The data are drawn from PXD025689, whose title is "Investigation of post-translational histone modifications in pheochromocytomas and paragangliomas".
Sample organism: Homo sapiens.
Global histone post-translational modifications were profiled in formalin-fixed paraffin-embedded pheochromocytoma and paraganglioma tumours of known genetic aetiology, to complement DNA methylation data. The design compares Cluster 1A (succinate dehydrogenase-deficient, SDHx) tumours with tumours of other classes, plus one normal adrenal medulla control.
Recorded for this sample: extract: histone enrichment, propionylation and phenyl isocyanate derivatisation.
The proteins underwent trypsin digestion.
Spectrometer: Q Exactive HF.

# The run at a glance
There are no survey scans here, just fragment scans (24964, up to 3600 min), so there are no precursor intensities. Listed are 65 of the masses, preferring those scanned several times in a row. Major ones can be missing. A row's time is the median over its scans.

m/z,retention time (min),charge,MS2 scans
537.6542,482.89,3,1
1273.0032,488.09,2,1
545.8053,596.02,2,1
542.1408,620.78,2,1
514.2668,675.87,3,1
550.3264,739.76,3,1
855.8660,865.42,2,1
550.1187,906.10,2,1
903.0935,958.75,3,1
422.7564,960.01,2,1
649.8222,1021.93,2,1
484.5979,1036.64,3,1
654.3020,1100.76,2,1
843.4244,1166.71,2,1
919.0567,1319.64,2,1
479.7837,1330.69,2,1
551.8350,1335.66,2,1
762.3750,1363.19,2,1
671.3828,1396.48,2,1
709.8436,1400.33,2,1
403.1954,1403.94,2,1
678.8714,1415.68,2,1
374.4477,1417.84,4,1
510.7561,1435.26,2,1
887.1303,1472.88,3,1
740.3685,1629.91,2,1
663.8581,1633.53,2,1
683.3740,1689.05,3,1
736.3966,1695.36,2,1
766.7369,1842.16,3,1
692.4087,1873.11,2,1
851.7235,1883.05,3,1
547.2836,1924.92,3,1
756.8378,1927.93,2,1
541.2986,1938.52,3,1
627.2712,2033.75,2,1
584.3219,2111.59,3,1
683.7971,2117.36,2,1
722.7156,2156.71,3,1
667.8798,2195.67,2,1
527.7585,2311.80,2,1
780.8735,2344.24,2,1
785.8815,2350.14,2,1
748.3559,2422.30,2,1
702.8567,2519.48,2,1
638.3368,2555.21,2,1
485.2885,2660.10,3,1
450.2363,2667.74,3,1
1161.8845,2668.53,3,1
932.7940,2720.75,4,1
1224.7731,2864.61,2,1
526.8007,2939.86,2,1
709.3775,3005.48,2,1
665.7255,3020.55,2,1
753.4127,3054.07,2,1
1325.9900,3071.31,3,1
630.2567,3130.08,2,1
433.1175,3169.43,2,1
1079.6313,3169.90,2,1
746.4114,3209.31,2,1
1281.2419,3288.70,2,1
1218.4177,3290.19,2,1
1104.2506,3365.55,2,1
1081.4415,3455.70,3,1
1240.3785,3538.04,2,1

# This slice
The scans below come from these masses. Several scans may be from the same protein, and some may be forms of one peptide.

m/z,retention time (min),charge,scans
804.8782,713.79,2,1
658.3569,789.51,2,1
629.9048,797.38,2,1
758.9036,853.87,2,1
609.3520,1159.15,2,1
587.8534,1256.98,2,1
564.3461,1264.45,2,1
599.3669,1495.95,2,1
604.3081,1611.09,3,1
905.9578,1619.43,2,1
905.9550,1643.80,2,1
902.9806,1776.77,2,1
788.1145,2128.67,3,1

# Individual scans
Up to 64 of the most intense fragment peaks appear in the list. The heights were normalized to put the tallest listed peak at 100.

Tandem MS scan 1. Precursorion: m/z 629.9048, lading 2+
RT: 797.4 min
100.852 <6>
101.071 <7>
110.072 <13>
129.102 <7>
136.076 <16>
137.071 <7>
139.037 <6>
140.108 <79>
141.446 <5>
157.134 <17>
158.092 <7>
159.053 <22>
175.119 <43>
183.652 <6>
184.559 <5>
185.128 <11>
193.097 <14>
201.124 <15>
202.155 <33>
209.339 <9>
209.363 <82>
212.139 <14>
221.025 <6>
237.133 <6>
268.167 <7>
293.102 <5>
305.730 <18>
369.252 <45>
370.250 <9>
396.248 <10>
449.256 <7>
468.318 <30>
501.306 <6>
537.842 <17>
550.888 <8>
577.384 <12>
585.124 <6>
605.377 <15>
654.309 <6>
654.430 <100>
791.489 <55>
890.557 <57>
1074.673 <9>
Ranked matches:
1. K(+56.03)K(+56.03)VHPAVVIR (0.85)
Labelled peaks:
100.852 <6> none
101.071 <7> none
110.072 <13> H immonium
129.102 <7> none
136.076 <16> none
137.071 <7> none
139.037 <6> none
140.108 <79> none
141.446 <5> none
157.134 <17> a1
158.092 <7> y1-NH3
159.053 <22> none
175.119 <43> y1
183.652 <6> none
184.559 <5> none
185.128 <11> none
193.097 <14> none
201.124 <15> none
202.155 <33> none
209.339 <9> none
209.363 <82> none
212.139 <14> none
221.025 <6> none
237.133 <6> internal-VH
268.167 <7> internal-PAV
293.102 <5> none
305.730 <18> none
369.252 <45> b2
370.250 <9> none
396.248 <10> y7(2+)
449.256 <7> none
468.318 <30> b3
501.306 <6> none
537.842 <17> y9(2+)
550.888 <8> none
577.384 <12> a4
585.124 <6> none
605.377 <15> b4
654.309 <6> none
654.430 <100> y6
791.489 <55> y7
890.557 <57> y8
1074.673 <9> y9

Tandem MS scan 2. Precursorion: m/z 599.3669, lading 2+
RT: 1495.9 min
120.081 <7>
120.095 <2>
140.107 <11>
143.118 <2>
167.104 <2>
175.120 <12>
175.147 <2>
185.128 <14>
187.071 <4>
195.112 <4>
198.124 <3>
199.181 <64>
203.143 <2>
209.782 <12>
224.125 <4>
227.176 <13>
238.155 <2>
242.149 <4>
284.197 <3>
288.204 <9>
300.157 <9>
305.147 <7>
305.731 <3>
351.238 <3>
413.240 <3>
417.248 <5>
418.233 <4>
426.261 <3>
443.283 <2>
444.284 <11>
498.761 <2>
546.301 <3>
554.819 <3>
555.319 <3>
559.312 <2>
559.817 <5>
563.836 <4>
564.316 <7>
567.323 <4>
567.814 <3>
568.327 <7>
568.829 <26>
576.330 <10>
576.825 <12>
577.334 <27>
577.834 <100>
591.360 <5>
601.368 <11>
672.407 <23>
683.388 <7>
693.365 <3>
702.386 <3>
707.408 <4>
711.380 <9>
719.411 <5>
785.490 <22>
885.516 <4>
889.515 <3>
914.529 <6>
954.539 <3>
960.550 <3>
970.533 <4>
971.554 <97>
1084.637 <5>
Ranked matches:
1. LIGELAK(+56.03)EIR (0.90)
Labelled peaks:
120.081 <7> none
120.095 <2> none
140.107 <11> none
143.118 <2> none
167.104 <2> none
175.120 <12> y1
175.147 <2> none
185.128 <14> internal-LA
187.071 <4> internal-GE
195.112 <4> none
198.124 <3> none
199.181 <64> a2
203.143 <2> none
209.782 <12> none
224.125 <4> none
227.176 <13> b2
238.155 <2> none
242.149 <4> none
284.197 <3> b3
288.204 <9> y2
300.157 <9> internal-IGE
305.147 <7> none
305.731 <3> none
351.238 <3> none
413.240 <3> b4
417.248 <5> y3
418.233 <4> none
426.261 <3> none
443.283 <2> none
444.284 <11> none
498.761 <2> none
546.301 <3> none
554.819 <3> none
555.319 <3> none
559.312 <2> none
559.817 <5> none
563.836 <4> none
564.316 <7> none
567.323 <4> none
567.814 <3> none
568.327 <7> none
568.829 <26> none
576.330 <10> none
576.825 <12> none
577.334 <27> none
577.834 <100> none
591.360 <5> none
601.368 <11> y4
672.407 <23> y5
683.388 <7> none
693.365 <3> none
702.386 <3> none
707.408 <4> none
711.380 <9> none
719.411 <5> none
785.490 <22> y6
885.516 <4> none
889.515 <3> none
914.529 <6> y7
954.539 <3> none
960.550 <3> none
970.533 <4> none
971.554 <97> y8
1084.637 <5> y9

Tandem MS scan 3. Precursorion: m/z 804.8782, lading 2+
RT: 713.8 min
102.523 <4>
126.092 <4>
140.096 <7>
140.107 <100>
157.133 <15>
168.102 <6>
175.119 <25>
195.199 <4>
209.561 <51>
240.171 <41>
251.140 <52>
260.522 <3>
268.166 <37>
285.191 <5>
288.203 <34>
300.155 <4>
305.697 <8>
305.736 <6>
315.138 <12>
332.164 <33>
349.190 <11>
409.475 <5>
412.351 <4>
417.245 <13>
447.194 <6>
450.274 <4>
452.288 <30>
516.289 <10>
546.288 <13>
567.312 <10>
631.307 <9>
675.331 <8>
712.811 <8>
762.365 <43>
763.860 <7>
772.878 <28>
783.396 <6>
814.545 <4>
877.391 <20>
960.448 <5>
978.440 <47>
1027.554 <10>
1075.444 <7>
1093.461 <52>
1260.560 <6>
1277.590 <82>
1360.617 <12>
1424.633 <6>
Ranked matches:
1. K(+56.03)M(+15.99)K(+56.03)DTDSEEEIR (0.85)
Labelled peaks:
102.523 <4> none
126.092 <4> none
140.096 <7> none
140.107 <100> none
157.133 <15> a1
168.102 <6> none
175.119 <25> y1
195.199 <4> none
209.561 <51> none
240.171 <41> none
251.140 <52> none
260.522 <3> none
268.166 <37> b2-CH4SO
285.191 <5> none
288.203 <34> y2
300.155 <4> internal-K(+56.03)D
305.697 <8> none
305.736 <6> none
315.138 <12> b2-NH3
332.164 <33> b2
349.190 <11> none
409.475 <5> none
412.351 <4> none
417.245 <13> y3
447.194 <6> internal-M(+15.99)K(+56.03)D
450.274 <4> none
452.288 <30> b3-CH4SO
516.289 <10> b3
546.288 <13> y4
567.312 <10> b4-CH4SO
631.307 <9> b4
675.331 <8> y5
712.811 <8> y11(2+)
762.365 <43> y6
763.860 <7> none
772.878 <28> precursor-CH4SO(2+)
783.396 <6> none
814.545 <4> none
877.391 <20> y7
960.448 <5> none
978.440 <47> y8
1027.554 <10> none
1075.444 <7> y9-H2O
1093.461 <52> y9
1260.560 <6> y10-NH3
1277.590 <82> y10
1360.617 <12> y11-CH4SO
1424.633 <6> y11

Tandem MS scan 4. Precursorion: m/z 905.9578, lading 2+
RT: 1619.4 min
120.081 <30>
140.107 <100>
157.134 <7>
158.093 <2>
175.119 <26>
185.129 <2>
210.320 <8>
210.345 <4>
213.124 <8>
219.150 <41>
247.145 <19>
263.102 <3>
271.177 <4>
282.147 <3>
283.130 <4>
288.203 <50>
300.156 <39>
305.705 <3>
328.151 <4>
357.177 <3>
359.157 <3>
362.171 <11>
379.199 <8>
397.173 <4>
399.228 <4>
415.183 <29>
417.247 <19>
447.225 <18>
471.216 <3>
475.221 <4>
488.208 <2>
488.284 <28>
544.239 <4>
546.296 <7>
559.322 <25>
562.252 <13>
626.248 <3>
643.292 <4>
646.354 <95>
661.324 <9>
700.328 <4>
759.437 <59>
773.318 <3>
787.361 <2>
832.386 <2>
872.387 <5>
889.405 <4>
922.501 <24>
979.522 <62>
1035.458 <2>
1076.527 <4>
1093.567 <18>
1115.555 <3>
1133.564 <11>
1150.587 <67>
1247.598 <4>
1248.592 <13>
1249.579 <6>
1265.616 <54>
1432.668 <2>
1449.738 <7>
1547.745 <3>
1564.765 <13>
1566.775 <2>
Ranked matches:
1. VFDK(+56.03)DGNGYISAAELR (0.90)
Labelled peaks:
120.081 <30> F immonium
140.107 <100> none
157.134 <7> none
158.093 <2> y1-NH3
175.119 <26> y1
185.129 <2> none
210.320 <8> none
210.345 <4> none
213.124 <8> none
219.150 <41> a2
247.145 <19> b2
263.102 <3> internal-FD
271.177 <4> y2-NH3
282.147 <3> none
283.130 <4> none
288.203 <50> y2
300.156 <39> internal-DK(+56.03)
305.705 <3> none
328.151 <4> none
357.177 <3> internal-K(+56.03)DG
359.157 <3> internal-SAAE
362.171 <11> b3
379.199 <8> none
397.173 <4> none
399.228 <4> none
415.183 <29> internal-DK(+56.03)D
417.247 <19> y3
447.225 <18> internal-FDK(+56.03)
471.216 <3> none
475.221 <4> none
488.208 <2> none
488.284 <28> y4
544.239 <4> none
546.296 <7> b4
559.322 <25> y5
562.252 <13> internal-FDK(+56.03)D
626.248 <3> none
643.292 <4> none
646.354 <95> y6
661.324 <9> b5
700.328 <4> b6-H2O
759.437 <59> y7
773.318 <3> none
787.361 <2> none
832.386 <2> b7
872.387 <5> b8-NH3
889.405 <4> b8
922.501 <24> y8
979.522 <62> y9
1035.458 <2> none
1076.527 <4> none
1093.567 <18> y10
1115.555 <3> none
1133.564 <11> y11-NH3
1150.587 <67> y11
1247.598 <4> y12-H2O
1248.592 <13> y12-NH3
1249.579 <6> none
1265.616 <54> y12
1432.668 <2> none
1449.738 <7> y13
1547.745 <3> y14-NH3
1564.765 <13> y14
1566.775 <2> none

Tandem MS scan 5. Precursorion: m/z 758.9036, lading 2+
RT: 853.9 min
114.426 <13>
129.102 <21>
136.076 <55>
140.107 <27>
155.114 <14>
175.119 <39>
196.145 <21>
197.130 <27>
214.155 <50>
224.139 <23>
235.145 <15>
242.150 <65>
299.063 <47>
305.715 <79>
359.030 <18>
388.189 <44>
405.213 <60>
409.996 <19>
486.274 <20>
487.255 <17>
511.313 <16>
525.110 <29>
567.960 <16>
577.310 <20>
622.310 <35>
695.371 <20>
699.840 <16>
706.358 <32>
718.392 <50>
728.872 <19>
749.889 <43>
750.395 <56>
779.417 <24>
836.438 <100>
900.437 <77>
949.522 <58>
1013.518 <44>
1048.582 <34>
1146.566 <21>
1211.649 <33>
Ranked matches:
1. QLYVLGHEAM(+15.99)K(+56.03)R (0.85)
Labelled peaks:
114.426 <13> none
129.102 <21> none
136.076 <55> Y immonium
140.107 <27> none
155.114 <14> none
175.119 <39> y1
196.145 <21> none
197.130 <27> none
214.155 <50> a2
224.139 <23> b2-H2O
235.145 <15> none
242.150 <65> b2
299.063 <47> none
305.715 <79> none
359.030 <18> none
388.189 <44> b3-NH3
405.213 <60> b3
409.996 <19> none
486.274 <20> b4-H2O
487.255 <17> b4-NH3
511.313 <16> none
525.110 <29> none
567.960 <16> none
577.310 <20> y4
622.310 <35> none
695.371 <20> none
699.840 <16> none
706.358 <32> y5
718.392 <50> none
728.872 <19> none
749.889 <43> precursor-H2O(2+)
750.395 <56> precursor-NH3(2+)
779.417 <24> y6-CH4SO
836.438 <100> y7-CH4SO
900.437 <77> y7
949.522 <58> y8-CH4SO
1013.518 <44> y8
1048.582 <34> none
1146.566 <21> none
1211.649 <33> y10-CH4SO

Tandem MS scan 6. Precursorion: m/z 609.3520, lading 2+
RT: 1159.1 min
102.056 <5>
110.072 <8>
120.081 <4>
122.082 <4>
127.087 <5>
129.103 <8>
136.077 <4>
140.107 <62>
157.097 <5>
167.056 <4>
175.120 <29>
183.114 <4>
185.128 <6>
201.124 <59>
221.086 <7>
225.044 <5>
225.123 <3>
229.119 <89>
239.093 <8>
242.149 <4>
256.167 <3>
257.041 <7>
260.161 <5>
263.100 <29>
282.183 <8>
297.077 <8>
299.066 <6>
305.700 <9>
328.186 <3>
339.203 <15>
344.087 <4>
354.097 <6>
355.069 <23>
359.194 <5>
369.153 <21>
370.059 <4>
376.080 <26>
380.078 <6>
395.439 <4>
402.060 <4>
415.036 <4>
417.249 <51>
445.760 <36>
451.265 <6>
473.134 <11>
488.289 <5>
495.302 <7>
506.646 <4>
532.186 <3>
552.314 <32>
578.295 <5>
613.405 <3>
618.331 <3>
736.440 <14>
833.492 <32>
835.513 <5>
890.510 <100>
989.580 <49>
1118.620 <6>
Ranked matches:
1. VEVGPK(+56.03)TYIR (0.90)
Labelled peaks:
102.056 <5> E immonium
110.072 <8> none
120.081 <4> none
122.082 <4> none
127.087 <5> none
129.103 <8> internal-VG-CO
136.077 <4> Y immonium
140.107 <62> none
157.097 <5> internal-VG
167.056 <4> none
175.120 <29> y1
183.114 <4> none
185.128 <6> none
201.124 <59> a2
221.086 <7> none
225.044 <5> none
225.123 <3> none
229.119 <89> b2
239.093 <8> none
242.149 <4> none
256.167 <3> none
257.041 <7> none
260.161 <5> none
263.100 <29> none
282.183 <8> internal-PK(+56.03)
297.077 <8> none
299.066 <6> none
305.700 <9> none
328.186 <3> b3
339.203 <15> internal-GPK(+56.03)
344.087 <4> none
354.097 <6> none
355.069 <23> none
359.194 <5> none
369.153 <21> none
370.059 <4> none
376.080 <26> none
380.078 <6> none
395.439 <4> none
402.060 <4> none
415.036 <4> none
417.249 <51> y6(2+)
445.760 <36> y7(2+)
451.265 <6> y3
473.134 <11> none
488.289 <5> none
495.302 <7> none
506.646 <4> none
532.186 <3> none
552.314 <32> y4
578.295 <5> none
613.405 <3> none
618.331 <3> none
736.440 <14> y5
833.492 <32> y6
835.513 <5> none
890.510 <100> y7
989.580 <49> y8
1118.620 <6> y9

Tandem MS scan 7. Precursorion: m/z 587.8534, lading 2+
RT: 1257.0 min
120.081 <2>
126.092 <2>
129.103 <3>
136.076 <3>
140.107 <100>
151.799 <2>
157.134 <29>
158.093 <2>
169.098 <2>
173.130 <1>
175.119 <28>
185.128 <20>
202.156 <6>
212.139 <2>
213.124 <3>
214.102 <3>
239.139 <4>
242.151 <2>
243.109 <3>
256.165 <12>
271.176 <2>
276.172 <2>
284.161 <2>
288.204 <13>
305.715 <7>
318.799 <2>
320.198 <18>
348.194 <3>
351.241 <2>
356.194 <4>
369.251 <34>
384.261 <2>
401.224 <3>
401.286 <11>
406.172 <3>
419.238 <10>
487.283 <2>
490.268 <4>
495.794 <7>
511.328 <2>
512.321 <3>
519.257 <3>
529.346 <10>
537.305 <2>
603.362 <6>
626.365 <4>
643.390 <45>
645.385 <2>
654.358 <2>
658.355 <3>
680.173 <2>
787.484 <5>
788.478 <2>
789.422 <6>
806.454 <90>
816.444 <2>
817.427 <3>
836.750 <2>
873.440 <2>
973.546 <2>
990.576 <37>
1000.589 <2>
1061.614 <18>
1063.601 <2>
Ranked matches:
1. LAK(+56.03)YNQLLR (0.90)
Labelled peaks:
120.081 <2> none
126.092 <2> none
129.103 <3> none
136.076 <3> Y immonium
140.107 <100> none
151.799 <2> none
157.134 <29> a2
158.093 <2> y1-NH3
169.098 <2> none
173.130 <1> none
175.119 <28> y1
185.128 <20> b2
202.156 <6> none
212.139 <2> none
213.124 <3> none
214.102 <3> none
239.139 <4> none
242.151 <2> internal-QL
243.109 <3> internal-NQ
256.165 <12> internal-AK(+56.03)
271.176 <2> y2-NH3
276.172 <2> none
284.161 <2> none
288.204 <13> y2
305.715 <7> none
318.799 <2> none
320.198 <18> internal-K(+56.03)Y-CO
348.194 <3> internal-K(+56.03)Y
351.241 <2> b3-H2O
356.194 <4> internal-NQL
369.251 <34> b3
384.261 <2> y3-NH3
401.224 <3> none
401.286 <11> y3
406.172 <3> internal-YNQ
419.238 <10> none
487.283 <2> y7-NH3(2+)
490.268 <4> none
495.794 <7> y7(2+)
511.328 <2> none
512.321 <3> y4-NH3
519.257 <3> internal-YNQL
529.346 <10> y4
537.305 <2> none
603.362 <6> none
626.365 <4> y5-NH3
643.390 <45> y5
645.385 <2> none
654.358 <2> none
658.355 <3> none
680.173 <2> none
787.484 <5> none
788.478 <2> none
789.422 <6> y6-NH3
806.454 <90> y6
816.444 <2> none
817.427 <3> none
836.750 <2> none
873.440 <2> none
973.546 <2> y7-NH3
990.576 <37> y7
1000.589 <2> b8
1061.614 <18> y8
1063.601 <2> none

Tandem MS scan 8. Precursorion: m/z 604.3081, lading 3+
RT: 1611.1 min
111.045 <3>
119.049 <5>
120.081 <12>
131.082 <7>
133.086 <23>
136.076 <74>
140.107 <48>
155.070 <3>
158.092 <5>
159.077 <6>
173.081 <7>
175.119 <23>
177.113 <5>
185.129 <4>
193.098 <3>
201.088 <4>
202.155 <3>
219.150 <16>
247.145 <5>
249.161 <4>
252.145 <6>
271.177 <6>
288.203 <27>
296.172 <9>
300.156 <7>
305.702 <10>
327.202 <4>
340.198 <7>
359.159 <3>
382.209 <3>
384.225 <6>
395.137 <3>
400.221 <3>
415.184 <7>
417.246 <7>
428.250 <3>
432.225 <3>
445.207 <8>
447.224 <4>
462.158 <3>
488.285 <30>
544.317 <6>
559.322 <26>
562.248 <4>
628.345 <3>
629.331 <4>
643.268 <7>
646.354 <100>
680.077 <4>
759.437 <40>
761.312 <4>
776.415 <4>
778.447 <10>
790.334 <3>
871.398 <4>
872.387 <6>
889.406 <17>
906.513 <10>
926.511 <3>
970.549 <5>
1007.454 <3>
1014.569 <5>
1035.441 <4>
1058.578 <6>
Same neutral mass as scan 4, at another charge, but 8 min earlier. The peaks in common include that scan's b8, y1, y2, y3, y4, y5, y6 and y7.
Ranked matches:
1. VFDK(+56.03)DGNGYISAAELR (0.90)
Labelled peaks:
111.045 <3> none
119.049 <5> none
120.081 <12> F immonium
131.082 <7> internal-SA-CO
133.086 <23> none
136.076 <74> Y immonium
140.107 <48> none
155.070 <3> none
158.092 <5> y1-NH3
159.077 <6> internal-SA
173.081 <7> none
175.119 <23> y1
177.113 <5> none
185.129 <4> none
193.098 <3> none
201.088 <4> internal-AE
202.155 <3> none
219.150 <16> a2
247.145 <5> b2
249.161 <4> none
252.145 <6> none
271.177 <6> y2-NH3
288.203 <27> y2
296.172 <9> none
300.156 <7> internal-DK(+56.03)
305.702 <10> none
327.202 <4> none
340.198 <7> none
359.159 <3> internal-SAAE
382.209 <3> none
384.225 <6> none
395.137 <3> none
400.221 <3> y3-NH3
415.184 <7> internal-DK(+56.03)D
417.246 <7> y3
428.250 <3> none
432.225 <3> none
445.207 <8> b8(2+)
447.224 <4> internal-FDK(+56.03)
462.158 <3> none
488.285 <30> y4
544.317 <6> none
559.322 <26> y5
562.248 <4> internal-FDK(+56.03)D
628.345 <3> y6-H2O
629.331 <4> y6-NH3
643.268 <7> none
646.354 <100> y6
680.077 <4> none
759.437 <40> y7
761.312 <4> none
776.415 <4> none
778.447 <10> none
790.334 <3> none
871.398 <4> b8-H2O
872.387 <6> b8-NH3
889.406 <17> b8
906.513 <10> none
926.511 <3> none
970.549 <5> none
1007.454 <3> none
1014.569 <5> none
1035.441 <4> b9-NH3
1058.578 <6> none

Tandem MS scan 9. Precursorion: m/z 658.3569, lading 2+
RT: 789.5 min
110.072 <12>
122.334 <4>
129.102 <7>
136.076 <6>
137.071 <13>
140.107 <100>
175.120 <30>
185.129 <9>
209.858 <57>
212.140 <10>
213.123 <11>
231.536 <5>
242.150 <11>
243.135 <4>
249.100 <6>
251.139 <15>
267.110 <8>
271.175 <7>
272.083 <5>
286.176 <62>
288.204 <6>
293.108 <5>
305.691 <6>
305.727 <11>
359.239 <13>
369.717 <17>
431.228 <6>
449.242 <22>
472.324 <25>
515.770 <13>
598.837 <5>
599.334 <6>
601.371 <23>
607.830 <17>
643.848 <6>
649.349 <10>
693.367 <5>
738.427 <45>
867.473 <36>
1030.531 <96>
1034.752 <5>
Ranked matches:
1. TK(+56.03)YEHELALR (0.90)
Labelled peaks:
110.072 <12> H immonium
122.334 <4> none
129.102 <7> none
136.076 <6> Y immonium
137.071 <13> none
140.107 <100> none
175.120 <30> y1
185.129 <9> internal-LA
209.858 <57> none
212.140 <10> none
213.123 <11> none
231.536 <5> none
242.150 <11> none
243.135 <4> internal-EL
249.100 <6> internal-EH-H2O
251.139 <15> none
267.110 <8> internal-EH
271.175 <7> y2-NH3
272.083 <5> none
286.176 <62> b2
288.204 <6> y2
293.108 <5> none
305.691 <6> none
305.727 <11> none
359.239 <13> y3
369.717 <17> y6(2+)
431.228 <6> b3-H2O
449.242 <22> b3
472.324 <25> y4
515.770 <13> y8(2+)
598.837 <5> none
599.334 <6> none
601.371 <23> y5
607.830 <17> y9(2+)
643.848 <6> none
649.349 <10> precursor-H2O(2+)
693.367 <5> none
738.427 <45> y6
867.473 <36> y7
1030.531 <96> y8
1034.752 <5> none

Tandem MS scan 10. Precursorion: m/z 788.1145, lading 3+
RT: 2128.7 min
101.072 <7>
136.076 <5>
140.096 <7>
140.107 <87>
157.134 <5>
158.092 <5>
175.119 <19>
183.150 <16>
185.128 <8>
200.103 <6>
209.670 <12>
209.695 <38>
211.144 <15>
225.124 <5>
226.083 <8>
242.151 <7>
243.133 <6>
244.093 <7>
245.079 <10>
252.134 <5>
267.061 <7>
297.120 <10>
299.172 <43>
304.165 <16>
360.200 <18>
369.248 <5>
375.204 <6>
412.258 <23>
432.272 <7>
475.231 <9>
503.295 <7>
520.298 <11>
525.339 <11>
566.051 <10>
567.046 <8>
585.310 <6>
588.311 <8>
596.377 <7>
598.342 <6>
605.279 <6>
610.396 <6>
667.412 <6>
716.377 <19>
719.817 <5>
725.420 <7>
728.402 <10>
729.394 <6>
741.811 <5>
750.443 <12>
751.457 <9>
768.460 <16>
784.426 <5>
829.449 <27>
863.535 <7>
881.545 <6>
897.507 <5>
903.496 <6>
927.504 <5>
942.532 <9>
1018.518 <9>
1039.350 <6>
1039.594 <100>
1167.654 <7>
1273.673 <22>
Ranked matches:
1. NK(+56.03)IIAATIENAQPILQIDNAR (0.90)
Labelled peaks:
101.072 <7> Q immonium
136.076 <5> none
140.096 <7> none
140.107 <87> none
157.134 <5> internal-IA-CO
158.092 <5> y1-NH3
175.119 <19> y1
183.150 <16> internal-PI-CO
185.128 <8> internal-IA
200.103 <6> internal-AQ
209.670 <12> none
209.695 <38> none
211.144 <15> internal-PI
225.124 <5> internal-IE-H2O
226.083 <8> internal-EN-H2O
242.151 <7> internal-LQ
243.133 <6> internal-IE
244.093 <7> internal-EN
245.079 <10> none
252.134 <5> none
267.061 <7> none
297.120 <10> none
299.172 <43> b2
304.165 <16> none
360.200 <18> y3
369.248 <5> internal-IIAA
375.204 <6> none
412.258 <23> b3
432.272 <7> b8-H2O(2+)
475.231 <9> y4
503.295 <7> none
520.298 <11> y9(2+)
525.339 <11> b4
566.051 <10> none
567.046 <8> none
585.310 <6> none
588.311 <8> y5
596.377 <7> b5
598.342 <6> b11(2+)
605.279 <6> none
610.396 <6> none
667.412 <6> b6
716.377 <19> y6
719.817 <5> none
725.420 <7> none
728.402 <10> none
729.394 <6> none
741.811 <5> none
750.443 <12> b7-H2O
751.457 <9> none
768.460 <16> b7
784.426 <5> none
829.449 <27> y7
863.535 <7> b8-H2O
881.545 <6> b8
897.507 <5> none
903.496 <6> none
927.504 <5> none
942.532 <9> y8
1018.518 <9> none
1039.350 <6> none
1039.594 <100> y9
1167.654 <7> y10
1273.673 <22> none

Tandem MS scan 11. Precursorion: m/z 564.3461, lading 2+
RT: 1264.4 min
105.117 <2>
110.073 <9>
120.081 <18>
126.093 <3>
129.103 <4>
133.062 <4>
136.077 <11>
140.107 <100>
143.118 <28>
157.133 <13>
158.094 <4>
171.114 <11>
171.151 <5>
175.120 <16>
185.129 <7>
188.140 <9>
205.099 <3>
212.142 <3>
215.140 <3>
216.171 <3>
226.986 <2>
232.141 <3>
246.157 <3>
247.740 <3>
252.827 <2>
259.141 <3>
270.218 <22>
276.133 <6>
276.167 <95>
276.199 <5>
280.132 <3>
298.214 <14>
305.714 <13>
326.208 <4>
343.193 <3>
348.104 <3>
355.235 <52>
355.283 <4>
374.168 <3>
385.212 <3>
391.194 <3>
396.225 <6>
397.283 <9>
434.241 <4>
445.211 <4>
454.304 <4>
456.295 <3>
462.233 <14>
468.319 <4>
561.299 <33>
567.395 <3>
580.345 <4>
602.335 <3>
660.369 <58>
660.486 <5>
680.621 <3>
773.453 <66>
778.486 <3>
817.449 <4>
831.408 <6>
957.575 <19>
Ranked matches:
1. GIK(+56.03)LVVADTR (0.90)
Labelled peaks:
105.117 <2> none
110.073 <9> none
120.081 <18> none
126.093 <3> none
129.103 <4> none
133.062 <4> none
136.077 <11> none
140.107 <100> none
143.118 <28> a2
157.133 <13> none
158.094 <4> y1-NH3
171.114 <11> b2
171.151 <5> none
175.120 <16> y1
185.129 <7> none
188.140 <9> none
205.099 <3> none
212.142 <3> none
215.140 <3> none
216.171 <3> none
226.986 <2> none
232.141 <3> none
246.157 <3> none
247.740 <3> none
252.827 <2> none
259.141 <3> y2-NH3
270.218 <22> internal-IK(+56.03)-CO
276.133 <6> none
276.167 <95> y2
276.199 <5> none
280.132 <3> none
298.214 <14> internal-IK(+56.03)
305.714 <13> none
326.208 <4> none
343.193 <3> none
348.104 <3> none
355.235 <52> b3
355.283 <4> none
374.168 <3> y3-NH3
385.212 <3> internal-VVAD
391.194 <3> y3
396.225 <6> none
397.283 <9> internal-K(+56.03)LV
434.241 <4> none
445.211 <4> none
454.304 <4> none
456.295 <3> none
462.233 <14> y4
468.319 <4> b4
561.299 <33> y5
567.395 <3> none
580.345 <4> none
602.335 <3> none
660.369 <58> y6
660.486 <5> none
680.621 <3> none
773.453 <66> y7
778.486 <3> none
817.449 <4> none
831.408 <6> none
957.575 <19> y8

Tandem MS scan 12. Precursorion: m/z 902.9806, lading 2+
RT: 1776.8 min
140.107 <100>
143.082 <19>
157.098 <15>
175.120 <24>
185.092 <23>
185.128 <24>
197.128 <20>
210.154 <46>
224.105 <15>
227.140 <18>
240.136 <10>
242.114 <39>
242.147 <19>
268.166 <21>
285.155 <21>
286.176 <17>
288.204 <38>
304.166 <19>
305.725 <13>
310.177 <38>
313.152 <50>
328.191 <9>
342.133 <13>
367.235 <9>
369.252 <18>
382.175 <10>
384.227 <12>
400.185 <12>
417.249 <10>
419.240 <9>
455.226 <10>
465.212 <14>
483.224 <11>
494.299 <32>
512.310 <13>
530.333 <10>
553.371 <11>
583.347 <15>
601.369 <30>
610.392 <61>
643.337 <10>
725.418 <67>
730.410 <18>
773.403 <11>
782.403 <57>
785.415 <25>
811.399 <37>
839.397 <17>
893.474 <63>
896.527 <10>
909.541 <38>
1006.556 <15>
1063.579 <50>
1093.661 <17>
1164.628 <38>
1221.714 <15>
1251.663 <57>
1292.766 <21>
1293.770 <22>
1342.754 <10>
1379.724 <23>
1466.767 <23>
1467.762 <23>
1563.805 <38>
Ranked matches:
1. AAVPSGASTGIYEALELR (0.99)
Labelled peaks:
140.107 <100> none
143.082 <19> b2
157.098 <15> none
175.120 <24> y1
185.092 <23> none
185.128 <24> none
197.128 <20> none
210.154 <46> none
224.105 <15> internal-PSG-H2O
227.140 <18> none
240.136 <10> none
242.114 <39> internal-PSG
242.147 <19> b3
268.166 <21> internal-AVP
285.155 <21> none
286.176 <17> none
288.204 <38> y2
304.166 <19> none
305.725 <13> none
310.177 <38> none
313.152 <50> internal-PSGA
328.191 <9> none
342.133 <13> none
367.235 <9> none
369.252 <18> none
382.175 <10> none
384.227 <12> none
400.185 <12> internal-PSGAS
417.249 <10> y3
419.240 <9> none
455.226 <10> none
465.212 <14> none
483.224 <11> none
494.299 <32> none
512.310 <13> none
530.333 <10> y4
553.371 <11> none
583.347 <15> none
601.369 <30> y5
610.392 <61> none
643.337 <10> none
725.418 <67> none
730.410 <18> y6
773.403 <11> y15-H2O(2+)
782.403 <57> y15(2+)
785.415 <25> none
811.399 <37> none
839.397 <17> none
893.474 <63> y7
896.527 <10> none
909.541 <38> none
1006.556 <15> y8
1063.579 <50> y9
1093.661 <17> none
1164.628 <38> y10
1221.714 <15> none
1251.663 <57> y11
1292.766 <21> none
1293.770 <22> none
1342.754 <10> none
1379.724 <23> y13
1466.767 <23> none
1467.762 <23> none
1563.805 <38> y15

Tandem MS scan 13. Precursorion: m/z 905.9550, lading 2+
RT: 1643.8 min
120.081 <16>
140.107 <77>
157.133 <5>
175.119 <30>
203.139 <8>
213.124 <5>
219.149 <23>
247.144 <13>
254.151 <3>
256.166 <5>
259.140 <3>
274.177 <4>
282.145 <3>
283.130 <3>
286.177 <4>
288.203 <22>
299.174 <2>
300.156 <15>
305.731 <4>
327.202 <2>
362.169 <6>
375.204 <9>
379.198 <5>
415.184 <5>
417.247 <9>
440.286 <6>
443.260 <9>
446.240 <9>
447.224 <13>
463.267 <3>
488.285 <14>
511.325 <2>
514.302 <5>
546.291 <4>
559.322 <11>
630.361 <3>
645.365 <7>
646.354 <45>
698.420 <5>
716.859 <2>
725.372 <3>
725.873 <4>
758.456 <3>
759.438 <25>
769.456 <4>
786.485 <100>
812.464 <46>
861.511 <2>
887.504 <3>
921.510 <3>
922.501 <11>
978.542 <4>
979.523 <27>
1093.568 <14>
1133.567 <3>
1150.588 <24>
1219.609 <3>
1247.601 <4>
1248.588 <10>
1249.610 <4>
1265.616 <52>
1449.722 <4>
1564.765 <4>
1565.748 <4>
Same precursor as scan 4, but 24 min later. Recurring here: scan 4's y6, y7, y8, y9, y10, y11, y12 and y14.
Ranked matches:
1. VFDK(+56.03)DGNGYISAAELR (0.90)
Labelled peaks:
120.081 <16> F immonium
140.107 <77> none
157.133 <5> none
175.119 <30> y1
203.139 <8> none
213.124 <5> none
219.149 <23> a2
247.144 <13> b2
254.151 <3> none
256.166 <5> none
259.140 <3> none
274.177 <4> none
282.145 <3> none
283.130 <3> none
286.177 <4> none
288.203 <22> y2
299.174 <2> none
300.156 <15> internal-DK(+56.03)
305.731 <4> none
327.202 <2> none
362.169 <6> b3
375.204 <9> none
379.198 <5> none
415.184 <5> internal-DK(+56.03)D
417.247 <9> y3
440.286 <6> none
443.260 <9> none
446.240 <9> none
447.224 <13> internal-FDK(+56.03)
463.267 <3> none
488.285 <14> y4
511.325 <2> none
514.302 <5> none
546.291 <4> b4
559.322 <11> y5
630.361 <3> none
645.365 <7> none
646.354 <45> y6
698.420 <5> none
716.859 <2> y13-NH3(2+)
725.372 <3> y13(2+)
725.873 <4> y13(2+) isotope
758.456 <3> none
759.438 <25> y7
769.456 <4> none
786.485 <100> none
812.464 <46> none
861.511 <2> none
887.504 <3> none
921.510 <3> none
922.501 <11> y8
978.542 <4> none
979.523 <27> y9
1093.568 <14> y10
1133.567 <3> y11-NH3
1150.588 <24> y11
1219.609 <3> none
1247.601 <4> y12-H2O
1248.588 <10> y12-NH3
1249.610 <4> none
1265.616 <52> y12
1449.722 <4> none
1564.765 <4> y14
1565.748 <4> none

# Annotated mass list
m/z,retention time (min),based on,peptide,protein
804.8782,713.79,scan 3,K(+56.03)M(+15.99)K(+56.03)DTDSEEEIR,CALM1
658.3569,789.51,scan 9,TK(+56.03)YEHELALR,"KRT16 (or a close relative), a contaminant"
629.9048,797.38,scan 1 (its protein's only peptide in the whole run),K(+56.03)K(+56.03)VHPAVVIR,RPL23 (rests on one peptide)
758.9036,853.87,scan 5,QLYVLGHEAM(+15.99)K(+56.03)R,UBA1
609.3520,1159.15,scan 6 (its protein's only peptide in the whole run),VEVGPK(+56.03)TYIR,MVP (rests on one peptide)
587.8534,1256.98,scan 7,LAK(+56.03)YNQLLR,ENO1
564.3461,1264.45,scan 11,GIK(+56.03)LVVADTR,UBA1
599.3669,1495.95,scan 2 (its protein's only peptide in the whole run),LIGELAK(+56.03)EIR,S100A13 (rests on one peptide)
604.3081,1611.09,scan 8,VFDK(+56.03)DGNGYISAAELR,CALM1
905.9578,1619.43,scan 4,VFDK(+56.03)DGNGYISAAELR,CALM1
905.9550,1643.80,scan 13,VFDK(+56.03)DGNGYISAAELR,CALM1
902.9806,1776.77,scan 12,AAVPSGASTGIYEALELR,ENO1 (or a close relative)
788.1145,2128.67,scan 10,NK(+56.03)IIAATIENAQPILQIDNAR,"KRT16 (or a close relative), a contaminant"

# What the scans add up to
- Scans 3, 4, 8 and 13: 2 peptides of Calmodulin-1 (CALM1, P0DP23). These scans cover residues 76-87 and 92-107 of its 149 residues.
- Scans 5 and 11: 2 peptides of Ubiquitin-like modifier-activating enzyme 1 (UBA1, P22314). These scans cover residues 58-69 and 183-192 of its 1058 residues.
- Scans 7 and 12: 2 peptides of Alpha-enolase (ENO1, P06733). These scans cover residues 33-50 and 404-412 of its 434 residues. 1 of the peptides could also come from a close relative.
- Scans 9 and 10: 2 peptides of Keratin, type I cytoskeletal 16 (KRT16, P08779), a common contaminant. These scans cover residues 176-196 and 204-213 of its 473 residues.